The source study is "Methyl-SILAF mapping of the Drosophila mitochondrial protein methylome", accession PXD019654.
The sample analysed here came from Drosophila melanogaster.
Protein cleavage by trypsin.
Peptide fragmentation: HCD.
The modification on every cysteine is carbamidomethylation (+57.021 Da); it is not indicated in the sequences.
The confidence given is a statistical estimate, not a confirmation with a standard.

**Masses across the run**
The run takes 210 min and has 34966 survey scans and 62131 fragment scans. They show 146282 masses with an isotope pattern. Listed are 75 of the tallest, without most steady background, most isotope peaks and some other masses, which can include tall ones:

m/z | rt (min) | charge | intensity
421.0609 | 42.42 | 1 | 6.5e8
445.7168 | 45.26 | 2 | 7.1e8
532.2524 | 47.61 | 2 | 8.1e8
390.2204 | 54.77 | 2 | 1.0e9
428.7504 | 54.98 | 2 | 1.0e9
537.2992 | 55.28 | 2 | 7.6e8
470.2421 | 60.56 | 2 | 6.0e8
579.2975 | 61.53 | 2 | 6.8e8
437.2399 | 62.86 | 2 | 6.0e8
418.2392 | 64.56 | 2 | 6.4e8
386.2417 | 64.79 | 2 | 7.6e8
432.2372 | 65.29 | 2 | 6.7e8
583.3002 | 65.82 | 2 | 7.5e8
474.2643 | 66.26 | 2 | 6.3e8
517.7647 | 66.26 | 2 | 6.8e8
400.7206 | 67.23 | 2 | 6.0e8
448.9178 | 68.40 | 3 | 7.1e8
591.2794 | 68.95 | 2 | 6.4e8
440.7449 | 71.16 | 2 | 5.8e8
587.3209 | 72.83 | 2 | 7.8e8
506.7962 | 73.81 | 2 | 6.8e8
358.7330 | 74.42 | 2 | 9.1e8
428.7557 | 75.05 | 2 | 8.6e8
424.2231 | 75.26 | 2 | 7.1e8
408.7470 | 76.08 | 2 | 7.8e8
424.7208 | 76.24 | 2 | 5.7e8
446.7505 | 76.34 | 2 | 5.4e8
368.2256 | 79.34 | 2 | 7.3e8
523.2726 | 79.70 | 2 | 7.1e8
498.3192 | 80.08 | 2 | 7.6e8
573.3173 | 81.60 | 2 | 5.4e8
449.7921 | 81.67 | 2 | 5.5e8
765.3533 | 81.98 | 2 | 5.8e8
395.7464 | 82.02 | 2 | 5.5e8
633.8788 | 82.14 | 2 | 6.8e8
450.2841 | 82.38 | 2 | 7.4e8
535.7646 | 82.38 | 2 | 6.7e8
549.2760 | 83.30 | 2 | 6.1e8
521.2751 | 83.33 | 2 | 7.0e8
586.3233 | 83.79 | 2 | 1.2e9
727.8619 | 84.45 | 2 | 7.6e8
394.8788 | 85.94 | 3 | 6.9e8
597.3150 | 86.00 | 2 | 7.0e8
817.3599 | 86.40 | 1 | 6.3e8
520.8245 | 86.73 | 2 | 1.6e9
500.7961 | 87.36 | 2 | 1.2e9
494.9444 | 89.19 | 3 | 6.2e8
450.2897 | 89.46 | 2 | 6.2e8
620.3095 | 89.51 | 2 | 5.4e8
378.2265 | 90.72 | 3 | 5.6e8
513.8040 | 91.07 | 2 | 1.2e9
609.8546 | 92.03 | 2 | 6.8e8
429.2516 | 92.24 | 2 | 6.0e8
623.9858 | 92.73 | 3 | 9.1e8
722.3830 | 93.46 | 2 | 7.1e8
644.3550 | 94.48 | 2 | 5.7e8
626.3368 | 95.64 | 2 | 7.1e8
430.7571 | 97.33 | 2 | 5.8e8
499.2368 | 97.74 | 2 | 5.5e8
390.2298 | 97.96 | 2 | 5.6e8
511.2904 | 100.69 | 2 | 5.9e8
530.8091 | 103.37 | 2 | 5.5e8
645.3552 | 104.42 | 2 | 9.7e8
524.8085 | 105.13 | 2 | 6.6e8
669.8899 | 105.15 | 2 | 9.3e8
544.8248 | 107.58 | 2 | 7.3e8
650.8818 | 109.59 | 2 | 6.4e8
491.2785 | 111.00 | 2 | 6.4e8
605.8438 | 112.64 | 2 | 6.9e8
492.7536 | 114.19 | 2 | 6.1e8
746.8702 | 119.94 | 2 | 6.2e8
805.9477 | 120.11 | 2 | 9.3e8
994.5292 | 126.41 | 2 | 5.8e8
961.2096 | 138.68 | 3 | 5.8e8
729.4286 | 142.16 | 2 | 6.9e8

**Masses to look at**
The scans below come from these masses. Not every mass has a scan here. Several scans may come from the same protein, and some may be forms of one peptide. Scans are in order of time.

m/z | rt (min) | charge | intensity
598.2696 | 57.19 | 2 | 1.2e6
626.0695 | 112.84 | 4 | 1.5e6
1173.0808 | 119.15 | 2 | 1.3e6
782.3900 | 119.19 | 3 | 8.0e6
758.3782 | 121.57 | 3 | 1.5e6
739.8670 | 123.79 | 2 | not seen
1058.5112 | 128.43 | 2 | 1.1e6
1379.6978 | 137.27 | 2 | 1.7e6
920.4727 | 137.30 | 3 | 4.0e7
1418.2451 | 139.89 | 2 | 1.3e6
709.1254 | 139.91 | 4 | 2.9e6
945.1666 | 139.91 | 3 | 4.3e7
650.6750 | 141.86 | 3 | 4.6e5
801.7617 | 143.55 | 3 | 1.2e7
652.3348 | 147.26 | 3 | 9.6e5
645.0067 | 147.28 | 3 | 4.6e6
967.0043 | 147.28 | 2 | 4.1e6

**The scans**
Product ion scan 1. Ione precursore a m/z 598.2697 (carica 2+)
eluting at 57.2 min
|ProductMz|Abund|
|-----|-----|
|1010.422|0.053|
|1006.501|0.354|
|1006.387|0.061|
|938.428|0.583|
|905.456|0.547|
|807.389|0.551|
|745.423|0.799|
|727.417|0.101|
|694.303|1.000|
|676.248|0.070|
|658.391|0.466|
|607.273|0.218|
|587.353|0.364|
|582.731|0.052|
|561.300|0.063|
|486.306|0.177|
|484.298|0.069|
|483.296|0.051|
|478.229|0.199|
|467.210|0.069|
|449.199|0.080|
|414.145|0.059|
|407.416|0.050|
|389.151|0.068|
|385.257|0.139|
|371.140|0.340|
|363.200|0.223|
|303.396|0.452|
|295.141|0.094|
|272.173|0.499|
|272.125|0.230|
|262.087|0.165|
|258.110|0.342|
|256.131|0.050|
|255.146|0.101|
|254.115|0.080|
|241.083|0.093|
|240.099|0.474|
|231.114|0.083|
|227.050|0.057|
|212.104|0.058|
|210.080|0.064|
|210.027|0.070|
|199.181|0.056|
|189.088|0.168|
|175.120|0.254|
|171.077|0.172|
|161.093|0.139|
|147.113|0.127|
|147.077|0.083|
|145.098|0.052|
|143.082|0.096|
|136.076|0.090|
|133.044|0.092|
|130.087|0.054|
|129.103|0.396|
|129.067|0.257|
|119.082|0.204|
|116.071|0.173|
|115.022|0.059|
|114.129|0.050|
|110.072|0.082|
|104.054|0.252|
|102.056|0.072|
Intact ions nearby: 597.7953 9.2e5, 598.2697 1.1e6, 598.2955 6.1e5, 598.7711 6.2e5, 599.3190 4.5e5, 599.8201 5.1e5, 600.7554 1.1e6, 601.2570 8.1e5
Putative IDs:
* EQMLSEDTSR (99%)
From: LP04613p (Dmel\CG10877, Q9VDL4)
Peak labels:
694.303,y(6)
938.428,y(8)
807.389,y(7)
240.099,b(2)-H2O
258.110,b(2)
371.140,b(3)-H2O
175.120,y(1)
104.054,imm(M)
363.200,y(3)
607.273,y(5)
478.229,y(4)
241.083,b(2)-NH3
102.056,a(1)
389.151,b(3)

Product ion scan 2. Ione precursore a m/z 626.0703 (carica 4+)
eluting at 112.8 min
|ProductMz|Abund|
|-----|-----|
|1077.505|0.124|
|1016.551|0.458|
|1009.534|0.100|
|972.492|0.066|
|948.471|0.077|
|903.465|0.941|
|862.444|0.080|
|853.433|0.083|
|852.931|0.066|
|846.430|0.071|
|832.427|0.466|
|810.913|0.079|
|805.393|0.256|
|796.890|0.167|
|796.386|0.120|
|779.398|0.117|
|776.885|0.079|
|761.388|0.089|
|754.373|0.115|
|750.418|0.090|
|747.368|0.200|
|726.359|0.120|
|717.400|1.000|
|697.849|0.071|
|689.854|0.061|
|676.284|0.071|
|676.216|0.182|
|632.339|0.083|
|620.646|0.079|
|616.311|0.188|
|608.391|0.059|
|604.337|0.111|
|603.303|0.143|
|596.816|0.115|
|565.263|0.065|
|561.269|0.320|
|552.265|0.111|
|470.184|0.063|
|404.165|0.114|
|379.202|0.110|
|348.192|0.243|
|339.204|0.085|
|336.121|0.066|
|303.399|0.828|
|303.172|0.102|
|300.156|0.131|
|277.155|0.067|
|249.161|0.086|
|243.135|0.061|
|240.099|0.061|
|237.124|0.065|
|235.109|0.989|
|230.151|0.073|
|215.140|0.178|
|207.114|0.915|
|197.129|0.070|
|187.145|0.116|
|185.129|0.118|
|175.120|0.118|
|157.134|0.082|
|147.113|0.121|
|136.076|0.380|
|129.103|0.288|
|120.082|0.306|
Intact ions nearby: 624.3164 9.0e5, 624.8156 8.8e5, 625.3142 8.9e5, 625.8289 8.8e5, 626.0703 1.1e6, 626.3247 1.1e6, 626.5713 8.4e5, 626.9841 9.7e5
Putative IDs:
* TKDGYLTLGTGSDVQFVDLCRR (90%)
From: LP04613p (Dmel\CG10877, Q9VDL4)
Peak labels:
136.076,imm(Y)
120.082,imm(F)
805.393,y(14)++
796.890,y(14)-H2O++ isotope
1077.505,b(20)-NH3++
726.359,y(12)++
796.386,y(14)-H2O++
175.120,y(1)
779.398,b(7)
596.816,y(9)++
604.337,y(4)
761.388,b(7)-H2O
853.433,y(15)-H2O++ isotope
776.885,y(13)++
948.471,y(7)-NH3
230.151,b(2)
697.849,y(11)++
336.121,internal DGY
852.931,y(15)-H2O++
565.263,b(5)
Likely interfering peptide: SFIADPLQTMK [z=2] - y(1) 147.113, b(2) 235.109, b(3) 348.192, y(3) 379.202, y(6) 717.400, y(7) 832.427, y(8) 903.465, y(9) 1016.551

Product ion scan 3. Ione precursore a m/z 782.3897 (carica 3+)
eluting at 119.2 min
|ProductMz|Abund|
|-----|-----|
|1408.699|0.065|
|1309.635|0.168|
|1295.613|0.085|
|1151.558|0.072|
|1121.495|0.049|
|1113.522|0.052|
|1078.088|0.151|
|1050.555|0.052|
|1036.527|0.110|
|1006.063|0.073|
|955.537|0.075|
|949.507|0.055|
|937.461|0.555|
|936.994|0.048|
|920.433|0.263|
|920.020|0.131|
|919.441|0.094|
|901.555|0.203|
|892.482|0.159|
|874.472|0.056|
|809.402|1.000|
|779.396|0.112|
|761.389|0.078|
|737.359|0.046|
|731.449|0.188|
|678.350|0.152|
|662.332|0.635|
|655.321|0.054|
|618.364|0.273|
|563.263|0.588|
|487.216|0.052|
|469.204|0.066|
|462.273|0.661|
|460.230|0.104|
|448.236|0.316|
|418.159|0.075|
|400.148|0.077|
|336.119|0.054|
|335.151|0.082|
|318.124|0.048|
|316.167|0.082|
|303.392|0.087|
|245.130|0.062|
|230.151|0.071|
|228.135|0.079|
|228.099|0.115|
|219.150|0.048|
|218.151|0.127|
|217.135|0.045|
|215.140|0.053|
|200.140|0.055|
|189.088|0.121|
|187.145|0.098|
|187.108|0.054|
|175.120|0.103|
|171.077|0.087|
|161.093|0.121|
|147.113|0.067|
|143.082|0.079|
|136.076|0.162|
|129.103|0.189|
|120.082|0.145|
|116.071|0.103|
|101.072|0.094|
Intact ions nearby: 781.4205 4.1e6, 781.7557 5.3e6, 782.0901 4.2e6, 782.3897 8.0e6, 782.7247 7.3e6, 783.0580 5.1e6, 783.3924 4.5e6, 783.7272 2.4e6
Against scan 2, this peptide measures about 156.10 Da lighter. Recurring here: scan 2's b(2), b(7) and y(1). Shifted by that mass: that scan's y(4) to 448.236 (y(3) here).
Putative IDs:
* TKDGYLTLGTGSDVQFVDLCR (99%)
From: LP04613p (Dmel\CG10877, Q9VDL4)
Peak labels:
809.402,y(6)
662.332,y(5)
563.263,y(4)
937.461,y(7)
448.236,y(3)
920.433,y(7)-NH3
1309.635,b(13)
136.076,imm(Y)
892.482,b(8)
678.350,b(6)
120.082,imm(F)
779.396,b(7)
1036.527,y(8)
460.230,y(7)-H2O++
175.120,y(1)
187.145,internal LT-CO
101.072,imm(Q)
1295.613,y(11)
335.151,y(2)
228.135,internal VQ
761.389,b(7)-H2O
1151.558,y(9)
230.151,b(2)
1408.699,b(14)
874.472,b(8)-H2O
949.507,b(9)
200.140,internal VQ-CO
336.119,internal DGY
655.321,b(13)++
215.140,internal LT
1050.555,b(10)
318.124,y(2)-NH3

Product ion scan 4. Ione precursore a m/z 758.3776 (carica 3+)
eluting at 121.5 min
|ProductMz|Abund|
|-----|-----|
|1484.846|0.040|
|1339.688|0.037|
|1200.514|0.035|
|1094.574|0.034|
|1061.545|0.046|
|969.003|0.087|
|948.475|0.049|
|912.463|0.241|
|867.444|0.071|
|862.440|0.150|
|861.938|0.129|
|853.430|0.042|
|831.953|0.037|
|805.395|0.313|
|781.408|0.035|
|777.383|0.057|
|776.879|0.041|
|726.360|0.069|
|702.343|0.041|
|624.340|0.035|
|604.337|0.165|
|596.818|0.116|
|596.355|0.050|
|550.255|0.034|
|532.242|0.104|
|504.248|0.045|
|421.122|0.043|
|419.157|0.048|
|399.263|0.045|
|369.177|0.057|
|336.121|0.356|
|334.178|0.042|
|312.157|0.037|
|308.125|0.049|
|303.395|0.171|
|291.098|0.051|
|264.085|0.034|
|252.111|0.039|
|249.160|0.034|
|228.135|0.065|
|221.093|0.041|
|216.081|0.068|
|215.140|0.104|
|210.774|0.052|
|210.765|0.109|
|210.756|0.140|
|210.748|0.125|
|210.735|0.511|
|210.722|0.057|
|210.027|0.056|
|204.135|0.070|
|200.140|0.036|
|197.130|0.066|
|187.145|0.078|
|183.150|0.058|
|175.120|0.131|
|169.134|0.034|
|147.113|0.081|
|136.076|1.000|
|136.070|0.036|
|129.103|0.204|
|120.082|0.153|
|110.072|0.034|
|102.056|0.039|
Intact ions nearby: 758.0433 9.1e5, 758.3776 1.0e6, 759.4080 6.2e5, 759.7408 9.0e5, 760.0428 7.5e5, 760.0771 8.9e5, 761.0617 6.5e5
Putative IDs:
* DGYLTLGTGSDVQFVDLCRR picked at isotope +1 (90%)
From: LP04613p (Dmel\CG10877, Q9VDL4)
Peak labels:
136.076,imm(Y)
336.121,b(3)
805.395,y(14)++
912.463,y(16)++
604.337,y(4)
120.082,imm(F)
862.440,y(15)++ isotope
175.120,y(1)
861.938,y(15)++
596.818,y(9)++
215.140,internal LT
532.242,b(5)-H2O
969.003,y(17)++
187.145,internal LT-CO
726.360,y(12)++
197.130,internal LT-H2O
228.135,internal VQ
777.383,y(13)++ isotope
948.475,y(7)-NH3
308.125,a(3)
334.178,internal GYL
853.430,y(15)-NH3++
702.343,b(7)-H2O
776.879,y(13)++
221.093,internal GY
200.140,internal VQ-CO
550.255,b(5)

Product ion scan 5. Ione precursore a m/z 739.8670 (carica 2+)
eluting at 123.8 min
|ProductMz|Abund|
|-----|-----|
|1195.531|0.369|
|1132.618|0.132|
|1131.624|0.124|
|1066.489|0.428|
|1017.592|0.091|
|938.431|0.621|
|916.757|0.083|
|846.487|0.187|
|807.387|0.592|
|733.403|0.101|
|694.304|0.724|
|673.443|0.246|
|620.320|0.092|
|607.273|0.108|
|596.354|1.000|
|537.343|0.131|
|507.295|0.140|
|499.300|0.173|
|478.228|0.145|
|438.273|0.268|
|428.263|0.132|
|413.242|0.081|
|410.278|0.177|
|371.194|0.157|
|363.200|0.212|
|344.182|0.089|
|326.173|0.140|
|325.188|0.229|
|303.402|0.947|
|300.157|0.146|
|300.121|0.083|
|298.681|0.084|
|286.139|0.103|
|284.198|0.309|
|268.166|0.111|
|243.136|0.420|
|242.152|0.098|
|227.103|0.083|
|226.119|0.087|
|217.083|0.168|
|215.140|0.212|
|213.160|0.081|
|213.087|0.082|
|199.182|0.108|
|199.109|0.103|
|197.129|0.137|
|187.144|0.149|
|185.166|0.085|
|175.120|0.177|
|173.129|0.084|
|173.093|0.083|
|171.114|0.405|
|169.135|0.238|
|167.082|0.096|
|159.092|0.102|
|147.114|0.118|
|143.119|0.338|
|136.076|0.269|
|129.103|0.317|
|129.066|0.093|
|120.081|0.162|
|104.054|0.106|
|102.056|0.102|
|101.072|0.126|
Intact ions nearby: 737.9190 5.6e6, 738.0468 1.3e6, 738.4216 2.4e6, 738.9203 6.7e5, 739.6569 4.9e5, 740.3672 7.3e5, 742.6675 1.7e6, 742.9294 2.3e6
Compared with scan 1, this peptide measures about 283.19 Da heavier. Recurring here: that scan's y(1), y(3), y(4), y(5), y(6), y(7) and y(8).
Putative IDs:
* GILEQMLSEDTSR (99%)
From: LP04613p (Dmel\CG10877, Q9VDL4)
Peak labels:
694.304,y(6)
938.431,y(8)
807.387,y(7)
1066.489,y(9)
171.114,b(2)
1195.531,y(10)
143.119,a(2)
284.198,b(3)
363.200,y(3)
175.120,y(1)
371.194,internal LEQ
478.228,y(4)
101.072,imm(Q)
607.273,y(5)
104.054,imm(M)
102.056,imm(E)
413.242,b(4)

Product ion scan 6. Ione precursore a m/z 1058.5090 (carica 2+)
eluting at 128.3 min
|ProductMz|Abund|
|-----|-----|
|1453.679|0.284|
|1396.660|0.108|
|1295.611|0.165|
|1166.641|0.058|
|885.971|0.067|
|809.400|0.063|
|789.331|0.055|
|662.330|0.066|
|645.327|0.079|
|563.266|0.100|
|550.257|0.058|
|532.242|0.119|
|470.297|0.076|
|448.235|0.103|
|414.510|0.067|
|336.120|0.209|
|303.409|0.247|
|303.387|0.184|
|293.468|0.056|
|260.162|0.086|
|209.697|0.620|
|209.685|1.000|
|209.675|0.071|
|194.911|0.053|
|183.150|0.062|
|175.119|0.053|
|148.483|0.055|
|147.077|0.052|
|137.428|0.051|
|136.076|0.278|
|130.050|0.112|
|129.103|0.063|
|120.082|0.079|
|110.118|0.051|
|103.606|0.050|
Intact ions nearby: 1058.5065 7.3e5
Against scan 3, the neutral mass is about 229.14 Da lighter. The peaks in common include scan 3's y(1), y(3), y(4), y(5), y(6) and y(11). Shifted by that mass: that scan's b(7) to 550.257 (b(5) here).
Putative IDs:
* DGYLTLGTGSDVQFVDLCR (99%)
From: LP04613p (Dmel\CG10877, Q9VDL4)
Peak labels:
1453.679,y(13)
136.076,imm(Y)
336.120,b(3)
1295.611,y(11)
532.242,b(5)-H2O
1396.660,y(12)
448.235,y(3)
563.266,y(4)
645.327,b(6)-H2O
120.082,imm(F)
662.330,y(5)
809.400,y(6)
550.257,b(5)
175.119,y(1)

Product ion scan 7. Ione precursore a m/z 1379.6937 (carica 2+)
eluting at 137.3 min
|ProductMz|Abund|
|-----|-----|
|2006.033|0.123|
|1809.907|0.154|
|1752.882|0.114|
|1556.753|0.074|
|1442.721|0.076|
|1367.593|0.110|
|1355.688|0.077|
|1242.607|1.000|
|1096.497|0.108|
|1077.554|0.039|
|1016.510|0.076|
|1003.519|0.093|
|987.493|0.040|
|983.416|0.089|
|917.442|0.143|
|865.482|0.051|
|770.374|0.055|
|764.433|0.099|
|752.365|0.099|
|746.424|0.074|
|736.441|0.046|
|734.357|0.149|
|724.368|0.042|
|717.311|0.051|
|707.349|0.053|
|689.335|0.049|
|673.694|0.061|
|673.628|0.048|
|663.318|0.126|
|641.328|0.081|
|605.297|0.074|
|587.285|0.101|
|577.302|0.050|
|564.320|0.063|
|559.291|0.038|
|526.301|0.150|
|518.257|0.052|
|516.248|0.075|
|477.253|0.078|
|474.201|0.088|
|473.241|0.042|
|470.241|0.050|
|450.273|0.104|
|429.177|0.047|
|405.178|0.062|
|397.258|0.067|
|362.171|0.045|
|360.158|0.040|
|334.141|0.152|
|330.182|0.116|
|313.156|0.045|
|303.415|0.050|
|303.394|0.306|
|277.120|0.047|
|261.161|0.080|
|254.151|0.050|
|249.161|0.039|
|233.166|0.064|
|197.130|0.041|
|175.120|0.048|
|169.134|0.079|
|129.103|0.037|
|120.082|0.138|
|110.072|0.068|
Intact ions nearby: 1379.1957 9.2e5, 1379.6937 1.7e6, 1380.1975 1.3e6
Putative IDs:
* LFEGASFPVGPVNSIPEVFEDEHIK picked at isotope +1 (99%)
From: LP04613p (Dmel\CG10877, Q9VDL4)
Peak labels:
1242.607,y(10)
1809.907,y(16)
334.141,internal FEG
526.301,y(4)
734.357,b(7)-H2O
917.442,y(7)
120.082,imm(F)
2006.033,y(18)
1752.882,y(15)
450.273,internal PVGPV
587.285,b(6)-H2O
752.365,b(7)
1003.519,y(18)++
641.328,y(5)
261.161,b(2)
169.134,internal PV-CO
1355.688,y(11)
1442.721,y(12)
1016.510,y(8)
1556.753,y(13)
605.297,b(6)
110.072,imm(H)
397.258,y(3)
233.166,a(2)
564.320,internal PVGPVN
405.178,internal FEGA
770.374,y(6)
717.311,internal PEVFED
254.151,internal PVG
577.302,a(6)
277.120,internal FE
473.241,internal PEVF
724.368,a(7)
197.130,internal PV
987.493,b(10)-H2O
129.103,y(1)-H2O

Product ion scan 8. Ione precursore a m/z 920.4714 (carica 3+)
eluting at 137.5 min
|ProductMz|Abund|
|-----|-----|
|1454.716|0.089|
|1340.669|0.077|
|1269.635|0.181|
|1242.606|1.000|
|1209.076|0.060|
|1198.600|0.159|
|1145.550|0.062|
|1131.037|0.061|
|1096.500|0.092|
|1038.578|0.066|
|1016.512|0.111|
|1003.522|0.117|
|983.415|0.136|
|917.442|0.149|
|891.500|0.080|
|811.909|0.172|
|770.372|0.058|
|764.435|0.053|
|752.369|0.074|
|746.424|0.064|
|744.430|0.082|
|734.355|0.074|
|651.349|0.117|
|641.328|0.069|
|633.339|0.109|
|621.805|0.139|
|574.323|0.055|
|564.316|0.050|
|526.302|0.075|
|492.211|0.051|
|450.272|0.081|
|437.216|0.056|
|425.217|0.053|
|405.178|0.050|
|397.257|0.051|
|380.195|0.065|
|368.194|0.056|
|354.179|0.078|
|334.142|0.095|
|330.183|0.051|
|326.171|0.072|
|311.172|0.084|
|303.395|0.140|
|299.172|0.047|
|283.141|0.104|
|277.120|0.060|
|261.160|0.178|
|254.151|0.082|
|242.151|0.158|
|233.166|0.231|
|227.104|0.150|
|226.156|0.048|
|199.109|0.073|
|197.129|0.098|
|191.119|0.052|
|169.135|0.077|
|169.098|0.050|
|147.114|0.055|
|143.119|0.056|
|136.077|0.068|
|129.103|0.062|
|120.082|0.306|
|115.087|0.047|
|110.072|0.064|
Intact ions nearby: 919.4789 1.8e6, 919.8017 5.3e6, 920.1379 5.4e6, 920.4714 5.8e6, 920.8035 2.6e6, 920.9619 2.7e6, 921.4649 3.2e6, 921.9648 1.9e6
Putative IDs:
* LFEGASFPVGPVNSIPEVFEDEHIK picked at isotope +2 (90%)
From: LP04613p (Dmel\CG10877, Q9VDL4)
Peak labels:
1242.606,y(10)
120.082,imm(F)
233.166,a(2)
261.160,b(2)
227.104,internal PE
917.442,y(7)
621.805,y(10)++
1003.522,y(18)++
1016.512,y(8)
197.129,internal PV
334.142,internal FEG
311.172,internal PVN
254.151,internal PVG
450.272,internal PVGPV
169.135,internal PV-CO
526.302,y(4)
752.369,b(7)
734.355,b(7)-H2O
199.109,internal PE-CO
326.171,internal PEV
641.328,y(5)
380.195,internal EHI
110.072,imm(H)
129.103,y(1)-H2O
1145.550,y(9)
277.120,internal FE
770.372,y(6)
368.194,internal GPVN
147.114,y(1)
397.257,y(3)
564.316,internal PVGPVN
405.178,internal FEGA

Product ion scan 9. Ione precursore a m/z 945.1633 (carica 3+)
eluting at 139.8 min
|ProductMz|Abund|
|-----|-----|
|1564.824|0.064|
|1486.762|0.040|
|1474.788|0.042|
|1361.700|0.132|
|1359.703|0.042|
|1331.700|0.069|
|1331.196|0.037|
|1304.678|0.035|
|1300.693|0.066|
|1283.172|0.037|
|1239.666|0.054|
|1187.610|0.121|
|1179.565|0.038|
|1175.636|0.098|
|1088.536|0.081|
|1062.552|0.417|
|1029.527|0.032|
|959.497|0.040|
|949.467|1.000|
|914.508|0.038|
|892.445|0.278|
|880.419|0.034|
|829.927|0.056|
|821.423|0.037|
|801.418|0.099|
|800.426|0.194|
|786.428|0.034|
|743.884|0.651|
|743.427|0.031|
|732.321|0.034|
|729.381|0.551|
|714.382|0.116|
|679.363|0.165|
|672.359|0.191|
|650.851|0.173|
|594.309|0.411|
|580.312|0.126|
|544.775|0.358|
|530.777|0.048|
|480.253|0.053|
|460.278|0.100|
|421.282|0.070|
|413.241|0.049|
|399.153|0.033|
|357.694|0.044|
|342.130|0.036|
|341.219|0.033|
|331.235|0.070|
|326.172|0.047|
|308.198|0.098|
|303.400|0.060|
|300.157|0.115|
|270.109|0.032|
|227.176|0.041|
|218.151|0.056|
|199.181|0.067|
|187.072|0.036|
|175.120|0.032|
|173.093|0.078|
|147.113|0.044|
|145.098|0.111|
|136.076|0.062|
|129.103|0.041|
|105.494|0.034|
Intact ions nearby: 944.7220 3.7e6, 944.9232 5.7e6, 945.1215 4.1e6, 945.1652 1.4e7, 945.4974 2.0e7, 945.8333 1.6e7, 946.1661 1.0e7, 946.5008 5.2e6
Putative IDs:
* TAPPILGQHTDEVLGELLGYGPDELAK (99%)
From: LP04613p (Dmel\CG10877, Q9VDL4)
Peak labels:
949.467,y(9)
729.381,y(7)
1062.552,y(10)
892.445,y(8)
672.359,y(6)
1361.700,y(13)
1187.610,b(23)++
300.157,internal LGE
145.098,a(2)
460.278,y(4)
308.198,internal PPI
1175.636,y(11)
173.093,b(2)
421.282,internal PPIL
331.235,y(3)
1331.700,a(13)
199.181,internal IL-CO
136.076,imm(Y)
218.151,y(2)
829.927,b(16)++
413.241,internal LGEL
147.113,y(1)
1474.788,y(14)
1359.703,b(13)
227.176,internal IL
129.103,y(1)-H2O
1331.196,y(25)++
187.072,internal GE
342.130,internal PDE
1304.678,y(12)
399.153,internal GPDE
270.109,internal GPD

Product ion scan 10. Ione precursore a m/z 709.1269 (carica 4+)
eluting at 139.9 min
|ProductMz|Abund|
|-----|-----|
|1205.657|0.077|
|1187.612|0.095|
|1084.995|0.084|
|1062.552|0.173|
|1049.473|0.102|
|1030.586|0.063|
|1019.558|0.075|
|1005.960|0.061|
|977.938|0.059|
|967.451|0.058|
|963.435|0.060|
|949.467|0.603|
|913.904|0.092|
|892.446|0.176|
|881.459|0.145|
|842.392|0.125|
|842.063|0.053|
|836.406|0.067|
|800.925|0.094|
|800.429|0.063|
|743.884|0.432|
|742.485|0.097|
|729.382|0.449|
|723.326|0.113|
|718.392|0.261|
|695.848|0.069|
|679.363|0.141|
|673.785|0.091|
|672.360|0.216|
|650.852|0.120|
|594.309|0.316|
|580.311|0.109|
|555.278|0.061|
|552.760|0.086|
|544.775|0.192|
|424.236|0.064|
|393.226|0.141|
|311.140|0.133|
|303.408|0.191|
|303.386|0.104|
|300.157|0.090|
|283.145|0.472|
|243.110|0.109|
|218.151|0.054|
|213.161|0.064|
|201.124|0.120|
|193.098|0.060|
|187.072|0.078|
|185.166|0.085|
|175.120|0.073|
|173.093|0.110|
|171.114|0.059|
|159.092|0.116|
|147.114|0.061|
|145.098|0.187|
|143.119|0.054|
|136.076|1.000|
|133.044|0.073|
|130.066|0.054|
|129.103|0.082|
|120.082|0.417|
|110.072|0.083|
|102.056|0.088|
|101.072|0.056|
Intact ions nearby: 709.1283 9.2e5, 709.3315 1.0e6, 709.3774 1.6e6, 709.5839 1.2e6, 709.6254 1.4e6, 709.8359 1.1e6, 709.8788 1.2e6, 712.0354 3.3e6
The same neutral mass as scan 9, in a different charge state and at about the same time. The peaks in common include scan 9's b(23)++, y(1), y(2), y(6), y(7), y(8), y(9) and y(10).
Putative IDs:
* TAPPILGQHTDEVLGELLGYGPDELAK (90%)
From: LP04613p (Dmel\CG10877, Q9VDL4)
Peak labels:
136.076,imm(Y)
949.467,y(9)
729.382,y(7)
672.360,y(6)
145.098,a(2)
892.446,y(8)
1062.552,y(10)
201.124,y(2)-NH3
173.093,b(2)
1187.612,b(23)++
300.157,internal LGE
102.056,imm(E)
110.072,imm(H)
129.103,y(1)-H2O
147.114,y(1)
101.072,imm(Q)
218.151,y(2)

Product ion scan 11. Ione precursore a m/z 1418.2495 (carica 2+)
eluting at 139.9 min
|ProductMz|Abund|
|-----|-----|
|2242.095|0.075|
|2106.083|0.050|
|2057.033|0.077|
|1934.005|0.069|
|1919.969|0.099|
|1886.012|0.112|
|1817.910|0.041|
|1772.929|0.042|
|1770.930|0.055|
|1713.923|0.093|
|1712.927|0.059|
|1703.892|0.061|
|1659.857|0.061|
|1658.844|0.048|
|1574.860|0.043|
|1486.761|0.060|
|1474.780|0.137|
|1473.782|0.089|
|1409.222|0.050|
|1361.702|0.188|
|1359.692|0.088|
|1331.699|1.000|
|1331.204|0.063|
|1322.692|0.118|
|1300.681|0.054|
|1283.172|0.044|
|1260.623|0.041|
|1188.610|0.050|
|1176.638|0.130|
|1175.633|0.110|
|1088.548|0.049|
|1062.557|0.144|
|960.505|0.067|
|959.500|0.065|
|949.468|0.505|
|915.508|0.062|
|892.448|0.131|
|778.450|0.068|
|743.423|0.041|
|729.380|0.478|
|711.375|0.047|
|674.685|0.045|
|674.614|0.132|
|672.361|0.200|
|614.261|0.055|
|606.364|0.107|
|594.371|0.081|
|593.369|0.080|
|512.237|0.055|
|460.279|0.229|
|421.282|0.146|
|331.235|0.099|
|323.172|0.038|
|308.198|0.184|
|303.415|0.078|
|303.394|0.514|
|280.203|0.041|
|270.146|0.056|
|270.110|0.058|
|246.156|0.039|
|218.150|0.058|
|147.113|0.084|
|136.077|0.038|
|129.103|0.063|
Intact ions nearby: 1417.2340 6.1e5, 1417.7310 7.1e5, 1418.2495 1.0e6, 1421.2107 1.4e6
Putative IDs:
* TAPPILGQHTDEVLGELLGYGPDELAK picked at isotope +2 (99%)
From: LP04613p (Dmel\CG10877, Q9VDL4)
Peak labels:
1331.699,a(13)
949.468,y(9)
729.380,y(7)
460.279,y(4)
672.361,y(6)
1361.702,y(13)
308.198,internal PPI
421.282,internal PPIL
1062.557,y(10)
1474.780,y(14)
892.448,y(8)
1176.638,y(11) isotope
1322.692,y(25)-NH3++
1175.633,y(11)
606.364,internal PPILGQ
331.235,y(3)
1359.692,b(13)
147.113,y(1)
594.371,b(6) isotope
593.369,b(6)
778.450,b(8)
129.103,y(1)-H2O
1331.204,y(25)++
915.508,b(9)
1659.857,b(16) isotope
218.150,y(2)
270.110,internal GPD
270.146,b(3)
1658.844,b(16)
711.375,y(7)-H2O
1817.910,y(17)
1260.623,b(12)
136.077,imm(Y)

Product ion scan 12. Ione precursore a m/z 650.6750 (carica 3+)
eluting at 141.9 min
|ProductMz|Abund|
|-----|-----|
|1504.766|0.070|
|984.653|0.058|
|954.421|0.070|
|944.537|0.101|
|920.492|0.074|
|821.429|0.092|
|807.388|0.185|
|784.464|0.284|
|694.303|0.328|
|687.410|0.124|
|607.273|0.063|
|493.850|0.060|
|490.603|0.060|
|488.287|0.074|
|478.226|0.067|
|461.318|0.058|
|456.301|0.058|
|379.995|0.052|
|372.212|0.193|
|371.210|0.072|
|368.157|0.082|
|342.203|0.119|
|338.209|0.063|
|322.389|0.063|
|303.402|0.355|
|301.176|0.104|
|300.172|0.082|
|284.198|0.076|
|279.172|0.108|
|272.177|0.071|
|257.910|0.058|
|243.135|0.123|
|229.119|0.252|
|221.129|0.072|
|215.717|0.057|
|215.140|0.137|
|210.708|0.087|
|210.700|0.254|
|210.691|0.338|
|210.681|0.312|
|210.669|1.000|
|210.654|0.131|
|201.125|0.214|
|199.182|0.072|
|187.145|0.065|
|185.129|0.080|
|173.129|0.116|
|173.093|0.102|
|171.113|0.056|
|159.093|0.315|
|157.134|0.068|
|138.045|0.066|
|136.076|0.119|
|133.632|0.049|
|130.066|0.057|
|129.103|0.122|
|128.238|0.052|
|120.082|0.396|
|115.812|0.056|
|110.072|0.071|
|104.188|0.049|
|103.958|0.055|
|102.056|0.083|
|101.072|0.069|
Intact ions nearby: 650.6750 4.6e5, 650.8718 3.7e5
Putative IDs:
* VELLGILEQM[Oxidation]LSEDTSR picked at isotope +1 (90%)
From: LP04613p (Dmel\CG10877, Q9VDL4)
Peak labels:
694.303,y(6)
229.119,b(2)
201.125,a(2)
807.388,y(7)
342.203,b(3)
102.056,imm(E)
954.421,y(8)
101.072,imm(Q)
478.226,y(4)
607.273,y(5)

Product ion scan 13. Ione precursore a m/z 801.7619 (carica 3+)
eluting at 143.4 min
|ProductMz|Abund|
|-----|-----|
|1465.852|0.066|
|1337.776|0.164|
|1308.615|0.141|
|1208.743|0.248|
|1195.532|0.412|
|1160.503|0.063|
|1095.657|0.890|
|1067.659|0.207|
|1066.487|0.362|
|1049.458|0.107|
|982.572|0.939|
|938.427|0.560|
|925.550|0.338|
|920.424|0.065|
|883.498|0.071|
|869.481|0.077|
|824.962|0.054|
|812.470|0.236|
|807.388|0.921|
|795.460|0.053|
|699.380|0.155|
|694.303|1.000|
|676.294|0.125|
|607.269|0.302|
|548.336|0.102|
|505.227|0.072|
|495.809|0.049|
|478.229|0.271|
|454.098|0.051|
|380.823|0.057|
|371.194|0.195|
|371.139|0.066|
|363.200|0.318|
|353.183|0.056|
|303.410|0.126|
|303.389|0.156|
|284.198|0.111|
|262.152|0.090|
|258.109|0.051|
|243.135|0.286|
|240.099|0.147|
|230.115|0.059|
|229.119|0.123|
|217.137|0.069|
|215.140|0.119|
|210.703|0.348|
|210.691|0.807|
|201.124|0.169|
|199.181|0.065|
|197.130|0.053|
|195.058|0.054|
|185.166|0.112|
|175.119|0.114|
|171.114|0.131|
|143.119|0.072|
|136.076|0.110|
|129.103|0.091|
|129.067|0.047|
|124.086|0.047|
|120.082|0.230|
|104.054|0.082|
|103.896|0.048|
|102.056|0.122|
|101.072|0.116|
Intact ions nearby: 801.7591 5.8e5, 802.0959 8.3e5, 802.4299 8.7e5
Compared with scan 5, this peptide measures about 924.54 Da heavier. The peaks in common include that scan's y(3), y(4), y(5), y(6), y(7), y(8), y(9) and y(10). Moved by the same mass: scan 5's b(2) to 1095.657 (b(10) here), b(3) to 1208.743 (b(11) here), b(4) to 1337.776 (b(12) here).
Putative IDs:
* VTNRVELLGILEQMLSEDTSR (99%)
From: LP04613p (Dmel\CG10877, Q9VDL4)
Peak labels:
694.303,y(6)
982.572,b(9)
807.388,y(7)
1095.657,b(10)
938.427,y(8)
1195.532,y(10)
1066.487,y(9)
925.550,b(8)
363.200,y(3)
607.269,y(5)
243.135,internal EL
478.229,y(4)
1208.743,b(11)
812.470,b(7)
1067.659,a(10)
371.194,internal LEQ
201.124,b(2)
1337.776,b(12)
699.380,b(6)
240.099,internal EQ-H2O
1308.615,y(11)
171.114,internal LG
676.294,y(6)-H2O
229.119,internal VE
102.056,imm(E)
215.140,internal EL-CO
101.072,imm(Q)
175.119,y(1)
284.198,internal LLG
1049.458,y(9)-NH3
548.336,b(10)++
262.152,y(2)
104.054,imm(M)
143.119,internal LG-CO
1465.852,b(13)
920.424,y(8)-H2O
230.115,internal EQ-CO
353.183,internal LEQ-H2O
258.109,internal EQ

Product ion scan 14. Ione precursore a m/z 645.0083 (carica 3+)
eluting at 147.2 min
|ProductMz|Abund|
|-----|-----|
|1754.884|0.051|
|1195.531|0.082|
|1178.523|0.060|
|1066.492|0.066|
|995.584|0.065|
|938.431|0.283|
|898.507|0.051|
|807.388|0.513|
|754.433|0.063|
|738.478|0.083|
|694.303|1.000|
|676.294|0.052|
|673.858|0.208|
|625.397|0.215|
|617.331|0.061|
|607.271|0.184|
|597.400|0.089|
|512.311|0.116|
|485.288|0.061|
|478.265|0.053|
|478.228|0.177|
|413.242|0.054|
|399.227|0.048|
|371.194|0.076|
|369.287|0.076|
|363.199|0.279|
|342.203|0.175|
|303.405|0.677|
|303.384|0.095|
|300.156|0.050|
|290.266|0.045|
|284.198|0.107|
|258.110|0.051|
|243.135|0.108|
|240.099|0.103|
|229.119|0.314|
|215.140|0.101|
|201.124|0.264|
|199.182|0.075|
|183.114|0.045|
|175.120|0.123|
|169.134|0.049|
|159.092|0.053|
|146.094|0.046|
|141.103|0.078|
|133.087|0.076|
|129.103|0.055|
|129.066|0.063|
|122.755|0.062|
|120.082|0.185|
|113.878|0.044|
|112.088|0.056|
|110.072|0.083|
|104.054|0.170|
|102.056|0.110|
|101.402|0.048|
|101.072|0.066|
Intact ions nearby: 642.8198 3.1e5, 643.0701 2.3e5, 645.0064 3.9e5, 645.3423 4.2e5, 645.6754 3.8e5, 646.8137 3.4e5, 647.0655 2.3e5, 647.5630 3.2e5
Against scan 5, the neutral mass is about 454.28 Da heavier. The peaks in common include scan 5's y(3), y(4), y(5), y(6), y(7), y(8), y(9) and y(10). Moved by the same mass: scan 5's b(2) to 625.397 (b(6) here), b(3) to 738.478 (b(7) here).
Putative IDs:
* VELLGILEQMLSEDTSR (99%)
From: LP04613p (Dmel\CG10877, Q9VDL4)
Peak labels:
694.303,y(6)
807.388,y(7)
229.119,b(2)
938.431,y(8)
363.199,y(3)
201.124,a(2)
625.397,b(6)
607.271,y(5)
478.228,y(4)
342.203,b(3)
104.054,imm(M)
175.120,y(1)
512.311,b(5)
102.056,imm(E)
243.135,internal EL
284.198,internal LLG
240.099,internal EQ-H2O
215.140,internal EL-CO
597.400,a(6)
738.478,b(7)
1195.531,y(10)
371.194,internal LEQ
101.072,imm(Q)
1066.492,y(9)
995.584,b(9)
112.088,imm(R-NH3)
413.242,internal ELLG
676.294,y(6)-H2O
258.110,internal EQ

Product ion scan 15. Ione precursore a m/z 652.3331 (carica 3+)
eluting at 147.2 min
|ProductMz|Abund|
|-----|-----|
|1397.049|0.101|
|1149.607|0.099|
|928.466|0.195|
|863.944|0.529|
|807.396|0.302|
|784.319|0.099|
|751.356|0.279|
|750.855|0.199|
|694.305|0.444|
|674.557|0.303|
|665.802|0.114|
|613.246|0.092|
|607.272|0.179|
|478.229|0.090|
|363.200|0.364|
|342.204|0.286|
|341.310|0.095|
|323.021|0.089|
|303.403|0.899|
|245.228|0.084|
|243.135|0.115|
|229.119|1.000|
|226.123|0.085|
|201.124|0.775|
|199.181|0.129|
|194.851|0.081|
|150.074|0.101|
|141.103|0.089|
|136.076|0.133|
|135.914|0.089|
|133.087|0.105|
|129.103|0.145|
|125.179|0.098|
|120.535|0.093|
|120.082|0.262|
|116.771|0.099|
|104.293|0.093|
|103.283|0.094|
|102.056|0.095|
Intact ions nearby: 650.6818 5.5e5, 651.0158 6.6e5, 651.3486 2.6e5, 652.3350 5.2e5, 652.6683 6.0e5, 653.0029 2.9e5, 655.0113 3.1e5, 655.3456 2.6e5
Relative to scan 14, the neutral mass is about 21.97 Da heavier. Shared peaks include that scan's b(2), b(3), y(3), y(4), y(5), y(6) and y(7).
Putative IDs:
* VELLGILEQMLSEDTSR, carrying a sodium ion in place of a proton (+21.982 Da) at an undetermined site (90%)
From: LP04613p (Dmel\CG10877, Q9VDL4)
Peak labels:
229.119,b(2)
201.124,a(2)
863.944,y(15)++
694.305,y(6)
363.200,y(3)
807.396,y(7)
342.204,b(3)
751.356,y(13)++ isotope
750.855,y(13)++
928.466,y(16)++
607.272,y(5)
243.135,internal EL
665.802,y(11)++
102.056,imm(E)
478.229,y(4)

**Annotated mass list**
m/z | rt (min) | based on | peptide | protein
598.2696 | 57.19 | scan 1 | EQMLSEDTSR | LP04613p (Q9VDL4)
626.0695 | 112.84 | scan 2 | TKDGYLTLGTGSDVQFVDLCRR | LP04613p (Q9VDL4)
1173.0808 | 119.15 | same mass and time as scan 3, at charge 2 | TKDGYLTLGTGSDVQFVDLCR | LP04613p (Q9VDL4)
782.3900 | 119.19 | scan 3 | TKDGYLTLGTGSDVQFVDLCR | LP04613p (Q9VDL4)
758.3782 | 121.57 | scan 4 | DGYLTLGTGSDVQFVDLCRR picked at isotope +1 | LP04613p (Q9VDL4)
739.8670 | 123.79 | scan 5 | GILEQMLSEDTSR | LP04613p (Q9VDL4)
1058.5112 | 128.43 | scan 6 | DGYLTLGTGSDVQFVDLCR | LP04613p (Q9VDL4)
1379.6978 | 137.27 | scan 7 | LFEGASFPVGPVNSIPEVFEDEHIK picked at isotope +1 | LP04613p (Q9VDL4)
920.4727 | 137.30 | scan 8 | LFEGASFPVGPVNSIPEVFEDEHIK picked at isotope +2 | LP04613p (Q9VDL4)
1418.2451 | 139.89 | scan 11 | TAPPILGQHTDEVLGELLGYGPDELAK picked at isotope +2 | LP04613p (Q9VDL4)
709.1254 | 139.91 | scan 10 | TAPPILGQHTDEVLGELLGYGPDELAK | LP04613p (Q9VDL4)
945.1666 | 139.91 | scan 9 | TAPPILGQHTDEVLGELLGYGPDELAK | LP04613p (Q9VDL4)
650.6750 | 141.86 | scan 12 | VELLGILEQM[Oxidation]LSEDTSR picked at isotope +1 | LP04613p (Q9VDL4)
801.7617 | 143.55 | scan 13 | VTNRVELLGILEQMLSEDTSR | LP04613p (Q9VDL4)
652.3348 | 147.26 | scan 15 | VELLGILEQMLSEDTSR plus a sodium ion in place of a proton (+21.982 Da), site not determined | LP04613p (Q9VDL4)
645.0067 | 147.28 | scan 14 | VELLGILEQMLSEDTSR | LP04613p (Q9VDL4)
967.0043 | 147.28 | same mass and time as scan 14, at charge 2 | VELLGILEQMLSEDTSR | LP04613p (Q9VDL4)

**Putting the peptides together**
- Scans 1, 2, 3, 4, 5, 6, 7, 8, 9, 10, 11, 12, 13, 14 and 15: 10 peptides of LP04613p (Dmel\CG10877, Q9VDL4). These scans cover residues 284-305, 324-344, 349-373 and 407-433 of its 441 residues.